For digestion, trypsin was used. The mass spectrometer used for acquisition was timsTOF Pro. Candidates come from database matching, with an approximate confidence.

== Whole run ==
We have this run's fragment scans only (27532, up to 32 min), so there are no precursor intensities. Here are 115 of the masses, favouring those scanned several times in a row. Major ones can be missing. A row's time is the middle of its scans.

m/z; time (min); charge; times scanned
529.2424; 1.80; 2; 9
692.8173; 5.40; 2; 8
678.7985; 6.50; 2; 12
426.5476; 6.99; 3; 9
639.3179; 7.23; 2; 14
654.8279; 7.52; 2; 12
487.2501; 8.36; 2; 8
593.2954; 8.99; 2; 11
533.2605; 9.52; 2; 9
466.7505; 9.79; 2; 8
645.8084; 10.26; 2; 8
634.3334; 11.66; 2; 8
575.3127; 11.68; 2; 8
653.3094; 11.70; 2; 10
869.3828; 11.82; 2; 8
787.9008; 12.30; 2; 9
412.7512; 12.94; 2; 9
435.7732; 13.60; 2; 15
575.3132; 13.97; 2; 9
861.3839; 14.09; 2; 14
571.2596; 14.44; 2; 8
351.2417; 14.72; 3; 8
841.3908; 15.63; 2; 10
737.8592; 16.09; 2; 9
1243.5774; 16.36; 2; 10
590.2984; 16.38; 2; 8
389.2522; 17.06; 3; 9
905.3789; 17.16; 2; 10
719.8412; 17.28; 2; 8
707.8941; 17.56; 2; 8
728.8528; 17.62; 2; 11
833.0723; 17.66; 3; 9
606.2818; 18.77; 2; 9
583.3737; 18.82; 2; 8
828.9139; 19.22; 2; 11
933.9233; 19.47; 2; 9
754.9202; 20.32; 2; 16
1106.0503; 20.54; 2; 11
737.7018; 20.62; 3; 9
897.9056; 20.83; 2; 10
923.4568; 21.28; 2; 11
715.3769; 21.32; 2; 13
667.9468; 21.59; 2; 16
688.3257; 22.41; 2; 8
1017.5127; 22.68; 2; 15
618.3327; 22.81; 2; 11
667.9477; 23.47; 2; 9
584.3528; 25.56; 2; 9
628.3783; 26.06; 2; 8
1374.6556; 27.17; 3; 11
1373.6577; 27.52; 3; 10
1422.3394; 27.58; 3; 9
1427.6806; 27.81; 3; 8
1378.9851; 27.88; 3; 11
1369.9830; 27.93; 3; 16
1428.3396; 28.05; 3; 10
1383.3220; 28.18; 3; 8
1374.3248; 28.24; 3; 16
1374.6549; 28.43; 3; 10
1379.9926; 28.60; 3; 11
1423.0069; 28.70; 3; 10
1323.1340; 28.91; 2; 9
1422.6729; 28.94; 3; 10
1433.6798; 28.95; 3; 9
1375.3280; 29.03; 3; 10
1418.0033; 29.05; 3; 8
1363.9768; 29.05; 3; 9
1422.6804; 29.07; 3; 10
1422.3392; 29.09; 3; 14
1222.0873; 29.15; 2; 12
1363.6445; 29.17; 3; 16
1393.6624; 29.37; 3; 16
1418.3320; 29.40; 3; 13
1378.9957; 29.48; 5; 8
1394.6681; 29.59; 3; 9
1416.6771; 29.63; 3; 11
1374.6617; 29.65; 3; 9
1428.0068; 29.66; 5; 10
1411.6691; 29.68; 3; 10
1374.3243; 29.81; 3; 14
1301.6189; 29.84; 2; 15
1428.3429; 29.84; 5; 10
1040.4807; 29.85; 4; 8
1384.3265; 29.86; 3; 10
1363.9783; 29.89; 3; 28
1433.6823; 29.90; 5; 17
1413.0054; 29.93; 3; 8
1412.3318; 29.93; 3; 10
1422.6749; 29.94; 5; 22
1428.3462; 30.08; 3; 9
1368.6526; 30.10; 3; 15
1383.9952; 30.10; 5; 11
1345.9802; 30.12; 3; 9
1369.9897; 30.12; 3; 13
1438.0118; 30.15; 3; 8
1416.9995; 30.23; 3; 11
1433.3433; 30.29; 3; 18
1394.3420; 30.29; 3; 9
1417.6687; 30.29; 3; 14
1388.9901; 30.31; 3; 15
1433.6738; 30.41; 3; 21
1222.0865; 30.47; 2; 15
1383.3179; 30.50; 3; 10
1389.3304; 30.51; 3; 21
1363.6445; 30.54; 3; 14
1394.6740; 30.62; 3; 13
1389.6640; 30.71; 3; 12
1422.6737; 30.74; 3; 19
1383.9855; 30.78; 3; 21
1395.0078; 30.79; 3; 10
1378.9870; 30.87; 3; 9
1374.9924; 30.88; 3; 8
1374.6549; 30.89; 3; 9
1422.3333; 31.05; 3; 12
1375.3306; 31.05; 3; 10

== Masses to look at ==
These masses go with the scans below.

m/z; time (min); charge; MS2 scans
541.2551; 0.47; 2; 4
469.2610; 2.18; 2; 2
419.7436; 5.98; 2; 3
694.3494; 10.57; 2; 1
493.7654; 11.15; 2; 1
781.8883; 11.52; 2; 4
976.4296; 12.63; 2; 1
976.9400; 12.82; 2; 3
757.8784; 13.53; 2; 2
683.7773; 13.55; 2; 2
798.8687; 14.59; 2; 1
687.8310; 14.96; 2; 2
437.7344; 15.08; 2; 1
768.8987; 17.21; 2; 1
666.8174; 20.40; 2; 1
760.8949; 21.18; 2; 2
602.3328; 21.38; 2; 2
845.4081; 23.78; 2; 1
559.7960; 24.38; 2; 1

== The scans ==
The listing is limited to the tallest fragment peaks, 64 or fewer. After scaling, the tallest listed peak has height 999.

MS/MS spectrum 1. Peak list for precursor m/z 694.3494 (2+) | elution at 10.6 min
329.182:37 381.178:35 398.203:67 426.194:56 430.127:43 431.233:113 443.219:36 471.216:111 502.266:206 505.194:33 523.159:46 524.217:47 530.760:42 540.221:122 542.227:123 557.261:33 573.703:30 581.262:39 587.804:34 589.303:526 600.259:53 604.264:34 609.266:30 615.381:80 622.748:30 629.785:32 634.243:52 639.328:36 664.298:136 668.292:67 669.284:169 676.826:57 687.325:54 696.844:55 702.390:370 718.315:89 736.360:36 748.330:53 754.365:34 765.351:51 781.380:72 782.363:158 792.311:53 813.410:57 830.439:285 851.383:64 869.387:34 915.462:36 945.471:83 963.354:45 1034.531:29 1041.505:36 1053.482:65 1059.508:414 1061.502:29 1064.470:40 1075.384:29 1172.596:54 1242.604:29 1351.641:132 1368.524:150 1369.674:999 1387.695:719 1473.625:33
Top hit: QSLNDQISAQQR (secure)
Identified fragments: b3 (329.182), b4-NH3 (426.194), y3 (431.233), b4 (443.219), internal LNDQ (471.216), y4 (502.266), y5 (589.303), b6-H2O (668.292), b6-NH3 (669.284), y6 (702.390), b7-H2O (781.380), b7-NH3 (782.363), y7-NH3 (813.410), y7 (830.439), b8-NH3 (869.387), y8 (945.471), y9-H2O (1041.505), y9 (1059.508), y10 (1172.596), y11-NH3 (1242.604)

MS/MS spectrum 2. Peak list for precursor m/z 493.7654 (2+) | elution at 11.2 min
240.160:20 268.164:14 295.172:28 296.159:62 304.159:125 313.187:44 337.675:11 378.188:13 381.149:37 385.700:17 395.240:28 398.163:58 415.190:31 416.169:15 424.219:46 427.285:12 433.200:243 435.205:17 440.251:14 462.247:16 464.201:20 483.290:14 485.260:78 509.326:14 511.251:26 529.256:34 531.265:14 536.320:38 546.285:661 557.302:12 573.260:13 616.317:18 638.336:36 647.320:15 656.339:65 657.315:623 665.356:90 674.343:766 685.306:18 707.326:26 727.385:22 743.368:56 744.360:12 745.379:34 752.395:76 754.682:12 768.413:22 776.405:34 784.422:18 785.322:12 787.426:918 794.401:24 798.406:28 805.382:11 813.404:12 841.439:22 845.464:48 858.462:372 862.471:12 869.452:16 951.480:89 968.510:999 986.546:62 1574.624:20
Top hit: QALQLEER (secure)
Identified fragments: b3-H2O (295.172), b3-NH3 (296.159), y2 (304.159), b3 (313.187), y5++ (337.675), y6-NH3++ (385.700), y3-H2O (415.190), b4-NH3 (424.219), y3 (433.200), y4-NH3 (529.256), b5-H2O (536.320), y4 (546.285), y5-NH3 (657.315), b6-H2O (665.356), y5 (674.343), y6 (787.426), b7-H2O (794.401), y7-NH3 (841.439), y7 (858.462)

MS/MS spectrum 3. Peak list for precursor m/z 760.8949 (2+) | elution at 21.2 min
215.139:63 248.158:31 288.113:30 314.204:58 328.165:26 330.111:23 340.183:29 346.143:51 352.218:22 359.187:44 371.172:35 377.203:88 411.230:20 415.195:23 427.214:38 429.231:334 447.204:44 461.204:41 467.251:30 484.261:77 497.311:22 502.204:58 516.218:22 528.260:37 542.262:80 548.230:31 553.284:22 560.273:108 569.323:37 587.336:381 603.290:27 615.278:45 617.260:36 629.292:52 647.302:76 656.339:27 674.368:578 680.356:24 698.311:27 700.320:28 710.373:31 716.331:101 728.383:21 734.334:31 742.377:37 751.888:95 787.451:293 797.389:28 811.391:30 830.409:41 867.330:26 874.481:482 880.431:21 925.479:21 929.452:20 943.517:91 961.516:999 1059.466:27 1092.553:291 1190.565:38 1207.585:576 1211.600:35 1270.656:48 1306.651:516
Top hit: TIVDMSSISPIETK (secure)
Identified fragments: b2 (215.139), y2 (248.158), b3 (314.204), internal PIE (340.183), internal VDM (346.143), y3-H2O (359.187), y3 (377.203), internal SPIE (427.214), b4 (429.231), b5-H2O (542.262), b5 (560.273), y5-H2O (569.323), y5 (587.336), b6-H2O (629.292), b6 (647.302), y6 (674.368), y13++ (710.373), b7-H2O (716.331), b7 (734.334), parent-H2O++ (751.888), y7 (787.451), y8 (874.481), y9-H2O (943.517), y9 (961.516), y10 (1092.553), y11-NH3 (1190.565), y11 (1207.585), y12 (1306.651)

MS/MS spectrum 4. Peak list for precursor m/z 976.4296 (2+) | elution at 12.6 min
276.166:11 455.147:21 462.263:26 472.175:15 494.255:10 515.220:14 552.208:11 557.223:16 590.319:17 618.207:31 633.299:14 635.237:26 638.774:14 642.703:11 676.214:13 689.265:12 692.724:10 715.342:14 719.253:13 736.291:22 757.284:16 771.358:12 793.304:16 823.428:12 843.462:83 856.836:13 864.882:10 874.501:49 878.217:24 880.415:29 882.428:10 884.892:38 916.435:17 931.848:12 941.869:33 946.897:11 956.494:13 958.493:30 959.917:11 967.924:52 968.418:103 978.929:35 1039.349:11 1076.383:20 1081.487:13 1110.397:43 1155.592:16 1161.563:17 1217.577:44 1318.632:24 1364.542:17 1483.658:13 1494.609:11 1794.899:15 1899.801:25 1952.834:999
Top hit: ANGNDYTGAEDPGVQSVTR selected as M+1 (probable)
Identified fragments: y2 (276.166), b5-NH3 (455.147), y4 (462.263), b5 (472.175), y5 (590.319), b6-NH3 (618.207), b6 (635.237), b7-NH3 (719.253), b7 (736.291), b8 (793.304), y8 (843.462), y9 (958.493)

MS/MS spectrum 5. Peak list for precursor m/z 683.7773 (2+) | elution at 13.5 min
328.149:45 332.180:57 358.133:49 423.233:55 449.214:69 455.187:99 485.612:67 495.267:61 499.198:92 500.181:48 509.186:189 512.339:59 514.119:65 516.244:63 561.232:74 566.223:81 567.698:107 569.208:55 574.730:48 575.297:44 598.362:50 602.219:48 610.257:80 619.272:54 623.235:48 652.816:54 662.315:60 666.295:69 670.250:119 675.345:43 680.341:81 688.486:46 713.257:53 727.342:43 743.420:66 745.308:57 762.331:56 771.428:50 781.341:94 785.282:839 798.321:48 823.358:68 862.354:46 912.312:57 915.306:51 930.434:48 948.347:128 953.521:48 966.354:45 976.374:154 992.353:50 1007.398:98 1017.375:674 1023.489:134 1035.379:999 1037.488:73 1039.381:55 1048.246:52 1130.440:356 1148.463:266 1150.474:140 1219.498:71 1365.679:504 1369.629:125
Top hit: HMNADTDYSIAE (secure)
Identified fragments: y3 (332.180), b9-H2O++ (509.186), b10-NH3++ (566.223), b5 (569.208), b10++ (574.730), b11++ (610.257), b6 (670.250), b7 (785.282), b8 (948.347), b9-H2O (1017.375), b9 (1035.379), b10-H2O (1130.440), b10 (1148.463), b11 (1219.498)

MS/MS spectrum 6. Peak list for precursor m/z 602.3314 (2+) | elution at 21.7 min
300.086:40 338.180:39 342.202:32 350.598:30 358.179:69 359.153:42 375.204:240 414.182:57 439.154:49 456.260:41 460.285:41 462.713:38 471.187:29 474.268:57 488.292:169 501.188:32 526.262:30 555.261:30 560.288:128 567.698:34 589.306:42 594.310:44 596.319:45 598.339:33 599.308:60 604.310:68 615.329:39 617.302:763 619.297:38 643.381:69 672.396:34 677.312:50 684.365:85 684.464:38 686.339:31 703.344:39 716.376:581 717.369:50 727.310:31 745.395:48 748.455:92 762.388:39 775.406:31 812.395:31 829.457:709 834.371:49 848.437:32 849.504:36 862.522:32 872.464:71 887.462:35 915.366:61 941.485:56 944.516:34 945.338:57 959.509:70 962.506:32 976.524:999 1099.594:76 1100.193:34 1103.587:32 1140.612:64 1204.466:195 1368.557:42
Top hit: NIFLVGPMGAGK (secure)
Identified fragments: b3-NH3 (358.179), b3 (375.204), internal PMGAG (414.182), b4 (488.292), y6 (560.288), y7 (617.302), y8 (716.376), y9 (829.457), b8 (872.464), y10-NH3 (959.509), y10 (976.524)

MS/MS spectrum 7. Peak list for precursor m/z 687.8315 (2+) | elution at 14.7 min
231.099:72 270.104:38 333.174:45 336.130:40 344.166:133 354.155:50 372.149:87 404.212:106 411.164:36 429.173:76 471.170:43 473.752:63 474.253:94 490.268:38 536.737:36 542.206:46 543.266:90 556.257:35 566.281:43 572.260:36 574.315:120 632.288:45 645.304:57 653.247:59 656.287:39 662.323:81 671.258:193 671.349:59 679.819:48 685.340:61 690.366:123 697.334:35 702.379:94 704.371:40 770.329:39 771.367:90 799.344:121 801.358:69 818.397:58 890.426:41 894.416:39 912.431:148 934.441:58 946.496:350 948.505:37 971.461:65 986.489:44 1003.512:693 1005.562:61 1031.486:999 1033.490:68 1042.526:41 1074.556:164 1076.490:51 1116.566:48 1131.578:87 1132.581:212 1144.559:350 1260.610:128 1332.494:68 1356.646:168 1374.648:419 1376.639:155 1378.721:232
Top hit: GGEGAGPFQAVAADK (secure)
Identified fragments: y3 (333.174), b5 (372.149), y4 (404.212), b6-H2O (411.164), b6 (429.173), y9++ (473.752), y6 (574.315), y7-NH3 (685.340), y7 (702.379), b9 (801.358), y9 (946.496), b11 (971.461), y10-NH3 (986.489), y10 (1003.512), y11 (1074.556), y12 (1131.578), y13 (1260.610)

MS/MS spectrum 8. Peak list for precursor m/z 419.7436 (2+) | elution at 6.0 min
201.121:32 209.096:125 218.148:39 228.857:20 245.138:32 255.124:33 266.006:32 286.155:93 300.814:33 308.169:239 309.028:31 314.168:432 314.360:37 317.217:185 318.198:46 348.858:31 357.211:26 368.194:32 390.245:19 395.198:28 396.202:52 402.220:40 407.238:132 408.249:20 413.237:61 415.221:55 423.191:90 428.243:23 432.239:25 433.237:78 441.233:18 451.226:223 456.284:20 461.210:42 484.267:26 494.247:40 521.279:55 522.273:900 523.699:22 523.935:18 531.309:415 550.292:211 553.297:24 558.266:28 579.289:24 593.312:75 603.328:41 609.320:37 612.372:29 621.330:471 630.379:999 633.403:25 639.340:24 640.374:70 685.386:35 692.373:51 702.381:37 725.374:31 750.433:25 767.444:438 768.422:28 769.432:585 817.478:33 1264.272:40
Top hit: AHVVDVAK (probable)
Identified fragments: y2-NH3 (201.121), y2 (218.148), b3 (308.169), internal VVD (314.168), y3 (317.217), b4 (407.238), internal VVDV (413.237), y4-NH3 (415.221), y4 (432.239), internal HVVD (451.226), b5 (522.273), y5 (531.309), b6-H2O (603.328), y6-H2O (612.372), b6 (621.330), y6 (630.379), b7 (692.373), y7 (767.444)

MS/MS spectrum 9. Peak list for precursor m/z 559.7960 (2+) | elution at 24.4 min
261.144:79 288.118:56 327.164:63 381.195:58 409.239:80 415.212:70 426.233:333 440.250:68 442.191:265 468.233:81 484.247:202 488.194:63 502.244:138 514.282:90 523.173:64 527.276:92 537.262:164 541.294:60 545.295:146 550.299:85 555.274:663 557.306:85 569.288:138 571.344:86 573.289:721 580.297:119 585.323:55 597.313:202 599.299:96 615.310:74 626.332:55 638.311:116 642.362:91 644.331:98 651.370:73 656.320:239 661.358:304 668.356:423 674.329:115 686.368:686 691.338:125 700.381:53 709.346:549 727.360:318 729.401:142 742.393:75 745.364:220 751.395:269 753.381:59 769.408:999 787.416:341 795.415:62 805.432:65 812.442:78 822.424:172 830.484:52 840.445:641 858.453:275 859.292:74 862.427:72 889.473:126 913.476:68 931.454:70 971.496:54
Top hit: TAIESALTALE (secure)
Identified fragments: y2 (261.144), internal ESA (288.118), b4 (415.212), b5-H2O (484.247), b5 (502.244), b6-H2O (555.274), b6 (573.289), b7-H2O (668.356), b7 (686.368), b8-H2O (769.408), b8 (787.416), b9-H2O (840.445), b9 (858.453)

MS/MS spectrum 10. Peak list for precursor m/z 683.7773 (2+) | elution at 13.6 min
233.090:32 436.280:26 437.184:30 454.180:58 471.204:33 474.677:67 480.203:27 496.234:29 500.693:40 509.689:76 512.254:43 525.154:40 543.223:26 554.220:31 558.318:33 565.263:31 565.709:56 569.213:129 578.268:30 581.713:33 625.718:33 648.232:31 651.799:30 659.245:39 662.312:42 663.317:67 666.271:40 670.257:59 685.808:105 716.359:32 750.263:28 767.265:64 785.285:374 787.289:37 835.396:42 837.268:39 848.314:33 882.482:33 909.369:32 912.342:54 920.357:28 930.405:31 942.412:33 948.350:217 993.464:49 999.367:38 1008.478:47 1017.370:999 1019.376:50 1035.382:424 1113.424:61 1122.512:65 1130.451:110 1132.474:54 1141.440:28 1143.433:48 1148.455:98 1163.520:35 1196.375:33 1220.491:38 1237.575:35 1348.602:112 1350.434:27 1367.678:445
The same precursor as scan 5 and at about the same time. Recurring here: that scan's b5, b6, b7, b8, b9 and b10.
Top hit: HMNADTDYSIAE (secure)
Identified fragments: b4 (454.180), b8++ (474.677), b9-NH3++ (509.689), b5 (569.213), b6 (670.257), b7-H2O (767.265), b7 (785.285), a8 (920.357), b8 (948.350), b9-H2O (1017.370), b9 (1035.382), b10-H2O (1130.451), b10 (1148.455)

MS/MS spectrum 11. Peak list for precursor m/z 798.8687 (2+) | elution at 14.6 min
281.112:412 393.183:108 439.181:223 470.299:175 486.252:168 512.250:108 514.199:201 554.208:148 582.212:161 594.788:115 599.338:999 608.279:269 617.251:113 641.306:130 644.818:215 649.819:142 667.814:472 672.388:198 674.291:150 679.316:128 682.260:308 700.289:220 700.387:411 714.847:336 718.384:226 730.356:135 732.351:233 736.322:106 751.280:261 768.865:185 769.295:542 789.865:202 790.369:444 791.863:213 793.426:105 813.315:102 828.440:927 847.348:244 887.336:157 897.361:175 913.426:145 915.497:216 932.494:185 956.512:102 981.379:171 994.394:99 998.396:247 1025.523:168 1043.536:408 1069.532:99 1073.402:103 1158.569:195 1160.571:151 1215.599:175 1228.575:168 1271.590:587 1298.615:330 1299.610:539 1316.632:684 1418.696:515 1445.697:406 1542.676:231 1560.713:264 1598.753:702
Top hit: LKDLETQSQDGTFD (secure)
Identified fragments: y2 (281.112), y4 (439.181), b4 (470.299), internal KDLE (486.252), y5 (554.208), b5 (599.338), b12-H2O++ (649.819), a6 (672.388), y6 (682.260), b6 (700.387), b13++ (732.351), y7-H2O (751.280), y7 (769.295), parent-H2O++ (789.865), parent-NH3++ (790.369), b7 (828.440), y8 (897.361), y9-NH3 (981.379), y9 (998.396), b9-H2O (1025.523), b9 (1043.536), b10 (1158.569), b11 (1215.599), b12-H2O (1298.615), b12-NH3 (1299.610), b12 (1316.632), b13-H2O (1445.697)

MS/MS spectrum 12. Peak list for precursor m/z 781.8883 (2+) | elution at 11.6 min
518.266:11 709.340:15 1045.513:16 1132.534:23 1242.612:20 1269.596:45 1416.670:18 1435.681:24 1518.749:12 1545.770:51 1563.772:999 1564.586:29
Top hit: TITIRDESESHFK (probable)
Identified fragments: y4 (518.266), b9 (1045.513), b10 (1132.534), b11 (1269.596), b12 (1416.670)

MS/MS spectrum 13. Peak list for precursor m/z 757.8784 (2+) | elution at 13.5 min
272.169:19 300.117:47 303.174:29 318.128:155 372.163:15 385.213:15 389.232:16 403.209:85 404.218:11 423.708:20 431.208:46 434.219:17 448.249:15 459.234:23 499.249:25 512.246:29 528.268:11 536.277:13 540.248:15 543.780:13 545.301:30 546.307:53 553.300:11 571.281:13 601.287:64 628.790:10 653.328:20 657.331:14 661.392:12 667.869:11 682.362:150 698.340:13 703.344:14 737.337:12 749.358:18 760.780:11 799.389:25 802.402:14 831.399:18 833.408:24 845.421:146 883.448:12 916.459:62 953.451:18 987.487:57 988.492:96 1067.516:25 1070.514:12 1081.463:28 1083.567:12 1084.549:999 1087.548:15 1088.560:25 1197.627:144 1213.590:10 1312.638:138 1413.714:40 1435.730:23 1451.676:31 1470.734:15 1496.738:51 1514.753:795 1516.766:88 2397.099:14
Top hit: TTDLPAAYHIEQR (secure)
Identified fragments: b3-H2O (300.117), y2 (303.174), b3 (318.128), internal AYH (372.163), b4 (431.208), b5 (528.268), y4 (545.301), y5 (682.362), parent-NH3++ (749.358), b8 (833.408), y6 (845.421), y7 (916.459), y8 (987.487), y9-NH3 (1067.516), b10 (1083.567), y9 (1084.549), y10 (1197.627), y12 (1413.714), parent (1514.753)

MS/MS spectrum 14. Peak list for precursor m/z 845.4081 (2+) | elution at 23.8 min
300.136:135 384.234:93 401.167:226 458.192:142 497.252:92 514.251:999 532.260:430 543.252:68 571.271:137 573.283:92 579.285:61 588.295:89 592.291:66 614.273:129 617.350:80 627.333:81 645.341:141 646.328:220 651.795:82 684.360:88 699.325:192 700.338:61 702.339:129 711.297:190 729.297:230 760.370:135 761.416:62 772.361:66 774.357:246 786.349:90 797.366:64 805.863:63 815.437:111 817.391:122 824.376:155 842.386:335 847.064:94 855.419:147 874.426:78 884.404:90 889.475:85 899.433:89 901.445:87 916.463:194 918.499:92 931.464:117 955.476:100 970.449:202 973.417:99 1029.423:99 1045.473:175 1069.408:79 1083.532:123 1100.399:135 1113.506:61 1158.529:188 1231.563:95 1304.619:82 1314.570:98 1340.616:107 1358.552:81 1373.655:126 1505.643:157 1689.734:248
Top hit: DTTTIIDGVGEEAAIQG (secure)
Identified fragments: b4-H2O (401.167), b5-H2O (514.251), b5 (532.260), y6-NH3 (571.271), y6 (588.295), a6 (617.350), b6-H2O (627.333), b6 (645.341), y7-H2O (699.325), b7 (760.370), y8 (774.357), b8 (817.391), y9-H2O (855.419), b9 (916.463), b10-H2O (955.476), y11 (1045.473), b12 (1231.563), b14 (1373.655)

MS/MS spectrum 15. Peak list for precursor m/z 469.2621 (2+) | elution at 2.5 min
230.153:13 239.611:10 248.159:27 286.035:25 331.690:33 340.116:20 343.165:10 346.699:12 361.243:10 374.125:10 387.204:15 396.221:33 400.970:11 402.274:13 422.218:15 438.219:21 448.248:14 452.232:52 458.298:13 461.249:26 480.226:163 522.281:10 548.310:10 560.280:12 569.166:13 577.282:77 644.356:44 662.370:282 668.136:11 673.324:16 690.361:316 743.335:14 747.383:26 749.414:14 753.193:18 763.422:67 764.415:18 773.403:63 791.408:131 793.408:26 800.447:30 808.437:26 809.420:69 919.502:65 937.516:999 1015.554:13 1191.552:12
Top hit: HRGEPITK (secure)
Identified fragments: y2-H2O (230.153), y2 (248.159), y3 (361.243), b7-H2O++ (387.204), a4 (452.232), y4 (458.298), b4 (480.226), b5 (577.282), y6 (644.356), a6 (662.370), b6-NH3 (673.324), b6 (690.361), b7-H2O (773.403), b7 (791.408), y7 (800.447), parent (937.516)

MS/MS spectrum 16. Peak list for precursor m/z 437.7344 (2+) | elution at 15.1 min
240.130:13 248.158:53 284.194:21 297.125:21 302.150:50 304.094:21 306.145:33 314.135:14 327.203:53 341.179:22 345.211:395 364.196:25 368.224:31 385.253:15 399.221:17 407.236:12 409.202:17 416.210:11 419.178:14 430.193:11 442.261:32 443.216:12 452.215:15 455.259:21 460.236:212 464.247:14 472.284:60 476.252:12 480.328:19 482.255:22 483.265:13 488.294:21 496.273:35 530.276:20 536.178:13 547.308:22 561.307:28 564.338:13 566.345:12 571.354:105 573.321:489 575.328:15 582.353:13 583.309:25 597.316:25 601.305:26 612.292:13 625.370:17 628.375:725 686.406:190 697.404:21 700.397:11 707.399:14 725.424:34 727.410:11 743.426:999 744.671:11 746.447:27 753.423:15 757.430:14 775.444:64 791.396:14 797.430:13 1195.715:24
Top hit: MGILDPTK (secure)
Identified fragments: y2 (248.158), internal GIL (284.194), b3 (302.150), internal DPT (314.135), y3-H2O (327.203), y3 (345.211), internal GILD (399.221), y4-NH3 (443.216), y4 (460.236), y5 (573.321), y6 (686.406), y7-H2O (725.424), y7 (743.426)

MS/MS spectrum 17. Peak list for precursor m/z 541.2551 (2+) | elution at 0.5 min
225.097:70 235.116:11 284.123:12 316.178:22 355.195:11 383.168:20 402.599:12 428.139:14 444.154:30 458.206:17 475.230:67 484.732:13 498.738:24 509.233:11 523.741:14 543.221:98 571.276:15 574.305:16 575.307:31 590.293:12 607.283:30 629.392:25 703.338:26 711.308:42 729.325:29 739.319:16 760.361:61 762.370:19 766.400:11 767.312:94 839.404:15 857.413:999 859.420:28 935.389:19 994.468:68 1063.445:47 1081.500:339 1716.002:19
Top hit: SHPGEVC[Carbamidomethyl]PAK (secure)
Identified fragments: b2 (225.097), internal HP (235.116), internal PGE (284.123), y4-NH3 (458.206), y4 (475.230), internal PGEVC[Carbamidomethyl] (543.221), y5 (574.305), b6 (607.283), y6 (703.338), a7 (739.319), y7 (760.361), b7 (767.312), y8-H2O (839.404), y8 (857.413), b9 (935.389), y9 (994.468), parent (1081.500)

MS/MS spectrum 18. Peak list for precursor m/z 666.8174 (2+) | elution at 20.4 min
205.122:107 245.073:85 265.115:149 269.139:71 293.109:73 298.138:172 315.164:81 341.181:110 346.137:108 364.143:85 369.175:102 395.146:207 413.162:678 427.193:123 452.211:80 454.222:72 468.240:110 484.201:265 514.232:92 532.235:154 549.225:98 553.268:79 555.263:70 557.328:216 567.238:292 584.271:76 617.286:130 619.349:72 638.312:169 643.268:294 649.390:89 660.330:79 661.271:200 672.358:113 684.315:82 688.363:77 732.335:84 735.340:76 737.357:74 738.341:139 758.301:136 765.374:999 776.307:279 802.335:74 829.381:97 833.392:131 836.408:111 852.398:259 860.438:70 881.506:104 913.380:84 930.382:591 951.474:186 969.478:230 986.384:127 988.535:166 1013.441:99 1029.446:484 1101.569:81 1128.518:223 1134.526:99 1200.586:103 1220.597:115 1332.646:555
Top hit: EYAPAEDPGVVSV (secure)
Identified fragments: y2 (205.122), a2 (265.115), b2 (293.109), internal PAE (298.138), b3-H2O (346.137), internal APAE (369.175), internal PAED (413.162), b5-H2O (514.232), b5 (532.235), y6 (557.328), internal PAEDPG (567.238), b6-H2O (643.268), b6 (661.271), y7 (672.358), b7-H2O (758.301), b7 (776.307), b9 (930.382), y10-H2O (951.474), y10 (969.478), b10 (1029.446), b11 (1128.518)

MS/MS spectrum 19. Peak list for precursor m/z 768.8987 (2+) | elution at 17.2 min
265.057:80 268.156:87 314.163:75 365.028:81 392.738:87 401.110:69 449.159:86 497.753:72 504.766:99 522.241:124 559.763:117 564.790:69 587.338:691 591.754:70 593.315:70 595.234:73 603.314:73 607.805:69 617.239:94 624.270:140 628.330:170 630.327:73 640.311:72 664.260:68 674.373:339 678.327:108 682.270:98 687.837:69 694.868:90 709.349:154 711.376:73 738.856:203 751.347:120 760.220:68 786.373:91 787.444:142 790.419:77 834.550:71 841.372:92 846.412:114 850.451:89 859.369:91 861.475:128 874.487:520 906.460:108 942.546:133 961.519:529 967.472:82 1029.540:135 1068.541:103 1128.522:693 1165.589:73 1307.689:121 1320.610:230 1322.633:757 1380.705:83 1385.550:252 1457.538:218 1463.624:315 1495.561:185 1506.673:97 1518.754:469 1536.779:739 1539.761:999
Compared with scan 3, this peptide measures about 16.01 Da heavier. Shared peaks include that scan's y5, y6, y7, y8 and y9. Moved by the same mass: that scan's y12 to 1322.633.
Top hit: TIVDM[Oxidation]SSISPIETK (probable)
Identified fragments: y5 (587.338), y6 (674.373), y7 (787.444), y8 (874.487), y9 (961.519), y12 (1322.633), parent (1536.779)

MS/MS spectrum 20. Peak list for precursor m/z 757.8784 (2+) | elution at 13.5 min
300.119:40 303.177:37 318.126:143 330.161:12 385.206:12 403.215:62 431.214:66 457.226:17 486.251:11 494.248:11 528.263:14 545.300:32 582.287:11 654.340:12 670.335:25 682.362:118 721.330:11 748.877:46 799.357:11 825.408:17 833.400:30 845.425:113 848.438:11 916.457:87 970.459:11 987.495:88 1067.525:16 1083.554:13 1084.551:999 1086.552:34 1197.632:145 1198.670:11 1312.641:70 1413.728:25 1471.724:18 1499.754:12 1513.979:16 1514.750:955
Same precursor as scan 13 and at about the same time. The peaks in common include that scan's y4, y5, y6, y7, y8, y9, y10 and y12.
Top hit: TTDLPAAYHIEQR (secure)
Identified fragments: b3-H2O (300.119), y2 (303.177), b3 (318.126), a4 (403.215), b4 (431.214), y8++ (494.248), b5 (528.263), y4 (545.300), b7 (670.335), y5 (682.362), parent-H2O++ (748.877), b8 (833.400), y6 (845.425), y7 (916.457), b9 (970.459), y8 (987.495), y9-NH3 (1067.525), b10 (1083.554), y9 (1084.551), y10 (1197.632), y11 (1312.641), y12 (1413.728), parent (1514.750)

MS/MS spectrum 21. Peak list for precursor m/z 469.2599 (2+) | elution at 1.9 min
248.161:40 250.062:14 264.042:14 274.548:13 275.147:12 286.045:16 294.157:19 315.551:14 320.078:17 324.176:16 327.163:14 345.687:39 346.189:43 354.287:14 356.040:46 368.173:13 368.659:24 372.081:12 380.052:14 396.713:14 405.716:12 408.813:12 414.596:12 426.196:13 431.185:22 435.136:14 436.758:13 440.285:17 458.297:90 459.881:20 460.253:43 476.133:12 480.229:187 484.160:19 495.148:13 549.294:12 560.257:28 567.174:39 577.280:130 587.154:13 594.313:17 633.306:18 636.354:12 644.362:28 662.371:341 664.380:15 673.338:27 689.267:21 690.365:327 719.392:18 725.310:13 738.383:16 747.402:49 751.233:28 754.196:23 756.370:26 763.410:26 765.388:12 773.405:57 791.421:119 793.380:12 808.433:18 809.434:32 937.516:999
The same precursor as scan 15. Shared peaks include scan 15's b4, b5, b6, b7, y2, y4 and y6.
Top hit: HRGEPITK (probable)
Identified fragments: y2 (248.161), b6++ (345.687), y4-H2O (440.285), y4 (458.297), parent-H2O++ (460.253), b4 (480.229), b5-NH3 (560.257), b5 (577.280), y6 (644.362), a6 (662.371), b6-NH3 (673.338), b6 (690.365), b7-H2O (773.405), b7 (791.421), parent (937.516)

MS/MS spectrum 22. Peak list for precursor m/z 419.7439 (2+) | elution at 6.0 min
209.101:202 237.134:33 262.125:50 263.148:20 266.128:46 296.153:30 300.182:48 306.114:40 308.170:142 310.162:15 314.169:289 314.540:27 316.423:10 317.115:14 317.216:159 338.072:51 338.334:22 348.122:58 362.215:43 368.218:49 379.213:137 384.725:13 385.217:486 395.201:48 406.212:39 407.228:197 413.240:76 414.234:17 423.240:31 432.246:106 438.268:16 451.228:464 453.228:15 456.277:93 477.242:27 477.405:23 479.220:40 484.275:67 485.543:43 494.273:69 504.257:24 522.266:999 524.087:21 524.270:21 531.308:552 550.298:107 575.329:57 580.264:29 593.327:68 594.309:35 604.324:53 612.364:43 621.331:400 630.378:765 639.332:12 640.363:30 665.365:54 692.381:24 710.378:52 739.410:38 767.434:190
The same precursor as scan 8 and at about the same time. Shared peaks include that scan's b5, b6, b7, y3, y4, y5, y6 and y7.
Top hit: AHVVDVAK (probable)
Identified fragments: b2 (209.101), internal HV (237.134), b3 (308.170), internal VVD (314.169), y3 (317.216), internal VVDV (413.240), y4-H2O (414.234), y4 (432.246), internal HVVD (451.228), b5-H2O (504.257), b5 (522.266), y5 (531.308), y6-H2O (612.364), b6 (621.331), y6 (630.378), b7 (692.381), y7 (767.434)

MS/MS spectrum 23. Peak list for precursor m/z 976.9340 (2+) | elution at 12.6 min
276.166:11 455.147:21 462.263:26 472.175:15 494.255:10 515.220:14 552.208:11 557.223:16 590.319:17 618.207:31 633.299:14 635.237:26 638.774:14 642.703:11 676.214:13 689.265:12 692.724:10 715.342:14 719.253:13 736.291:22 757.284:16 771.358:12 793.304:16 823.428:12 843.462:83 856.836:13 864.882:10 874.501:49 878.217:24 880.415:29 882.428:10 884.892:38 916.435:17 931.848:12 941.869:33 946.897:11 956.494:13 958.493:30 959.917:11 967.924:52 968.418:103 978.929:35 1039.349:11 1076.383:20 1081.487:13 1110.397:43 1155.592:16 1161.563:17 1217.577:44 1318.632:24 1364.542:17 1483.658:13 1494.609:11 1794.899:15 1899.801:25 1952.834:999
Top hit: ANGNDYTGAEDPGVQSVTR selected as M+2 (probable)
Identified fragments: y2 (276.166), b5-NH3 (455.147), y4 (462.263), b5 (472.175), y5 (590.319), b6-NH3 (618.207), b6 (635.237), b7-NH3 (719.253), b7 (736.291), b8 (793.304), y8 (843.462), y9 (958.493)

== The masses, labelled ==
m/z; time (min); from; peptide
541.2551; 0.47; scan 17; SHPGEVC[Carbamidomethyl]PAK
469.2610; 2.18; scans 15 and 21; HRGEPITK
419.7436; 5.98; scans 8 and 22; AHVVDVAK
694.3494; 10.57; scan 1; QSLNDQISAQQR
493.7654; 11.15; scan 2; QALQLEER
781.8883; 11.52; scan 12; TITIRDESESHFK
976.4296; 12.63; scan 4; ANGNDYTGAEDPGVQSVTR selected as M+1
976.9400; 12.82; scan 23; ANGNDYTGAEDPGVQSVTR selected as M+2
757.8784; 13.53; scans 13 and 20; TTDLPAAYHIEQR
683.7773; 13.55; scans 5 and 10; HMNADTDYSIAE
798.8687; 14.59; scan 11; LKDLETQSQDGTFD
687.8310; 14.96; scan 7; GGEGAGPFQAVAADK
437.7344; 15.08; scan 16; MGILDPTK
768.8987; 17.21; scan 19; TIVDM[Oxidation]SSISPIETK
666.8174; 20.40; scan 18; EYAPAEDPGVVSV
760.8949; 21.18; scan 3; TIVDMSSISPIETK
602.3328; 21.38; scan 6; NIFLVGPMGAGK
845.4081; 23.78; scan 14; DTTTIIDGVGEEAAIQG
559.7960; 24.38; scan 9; TAIESALTALE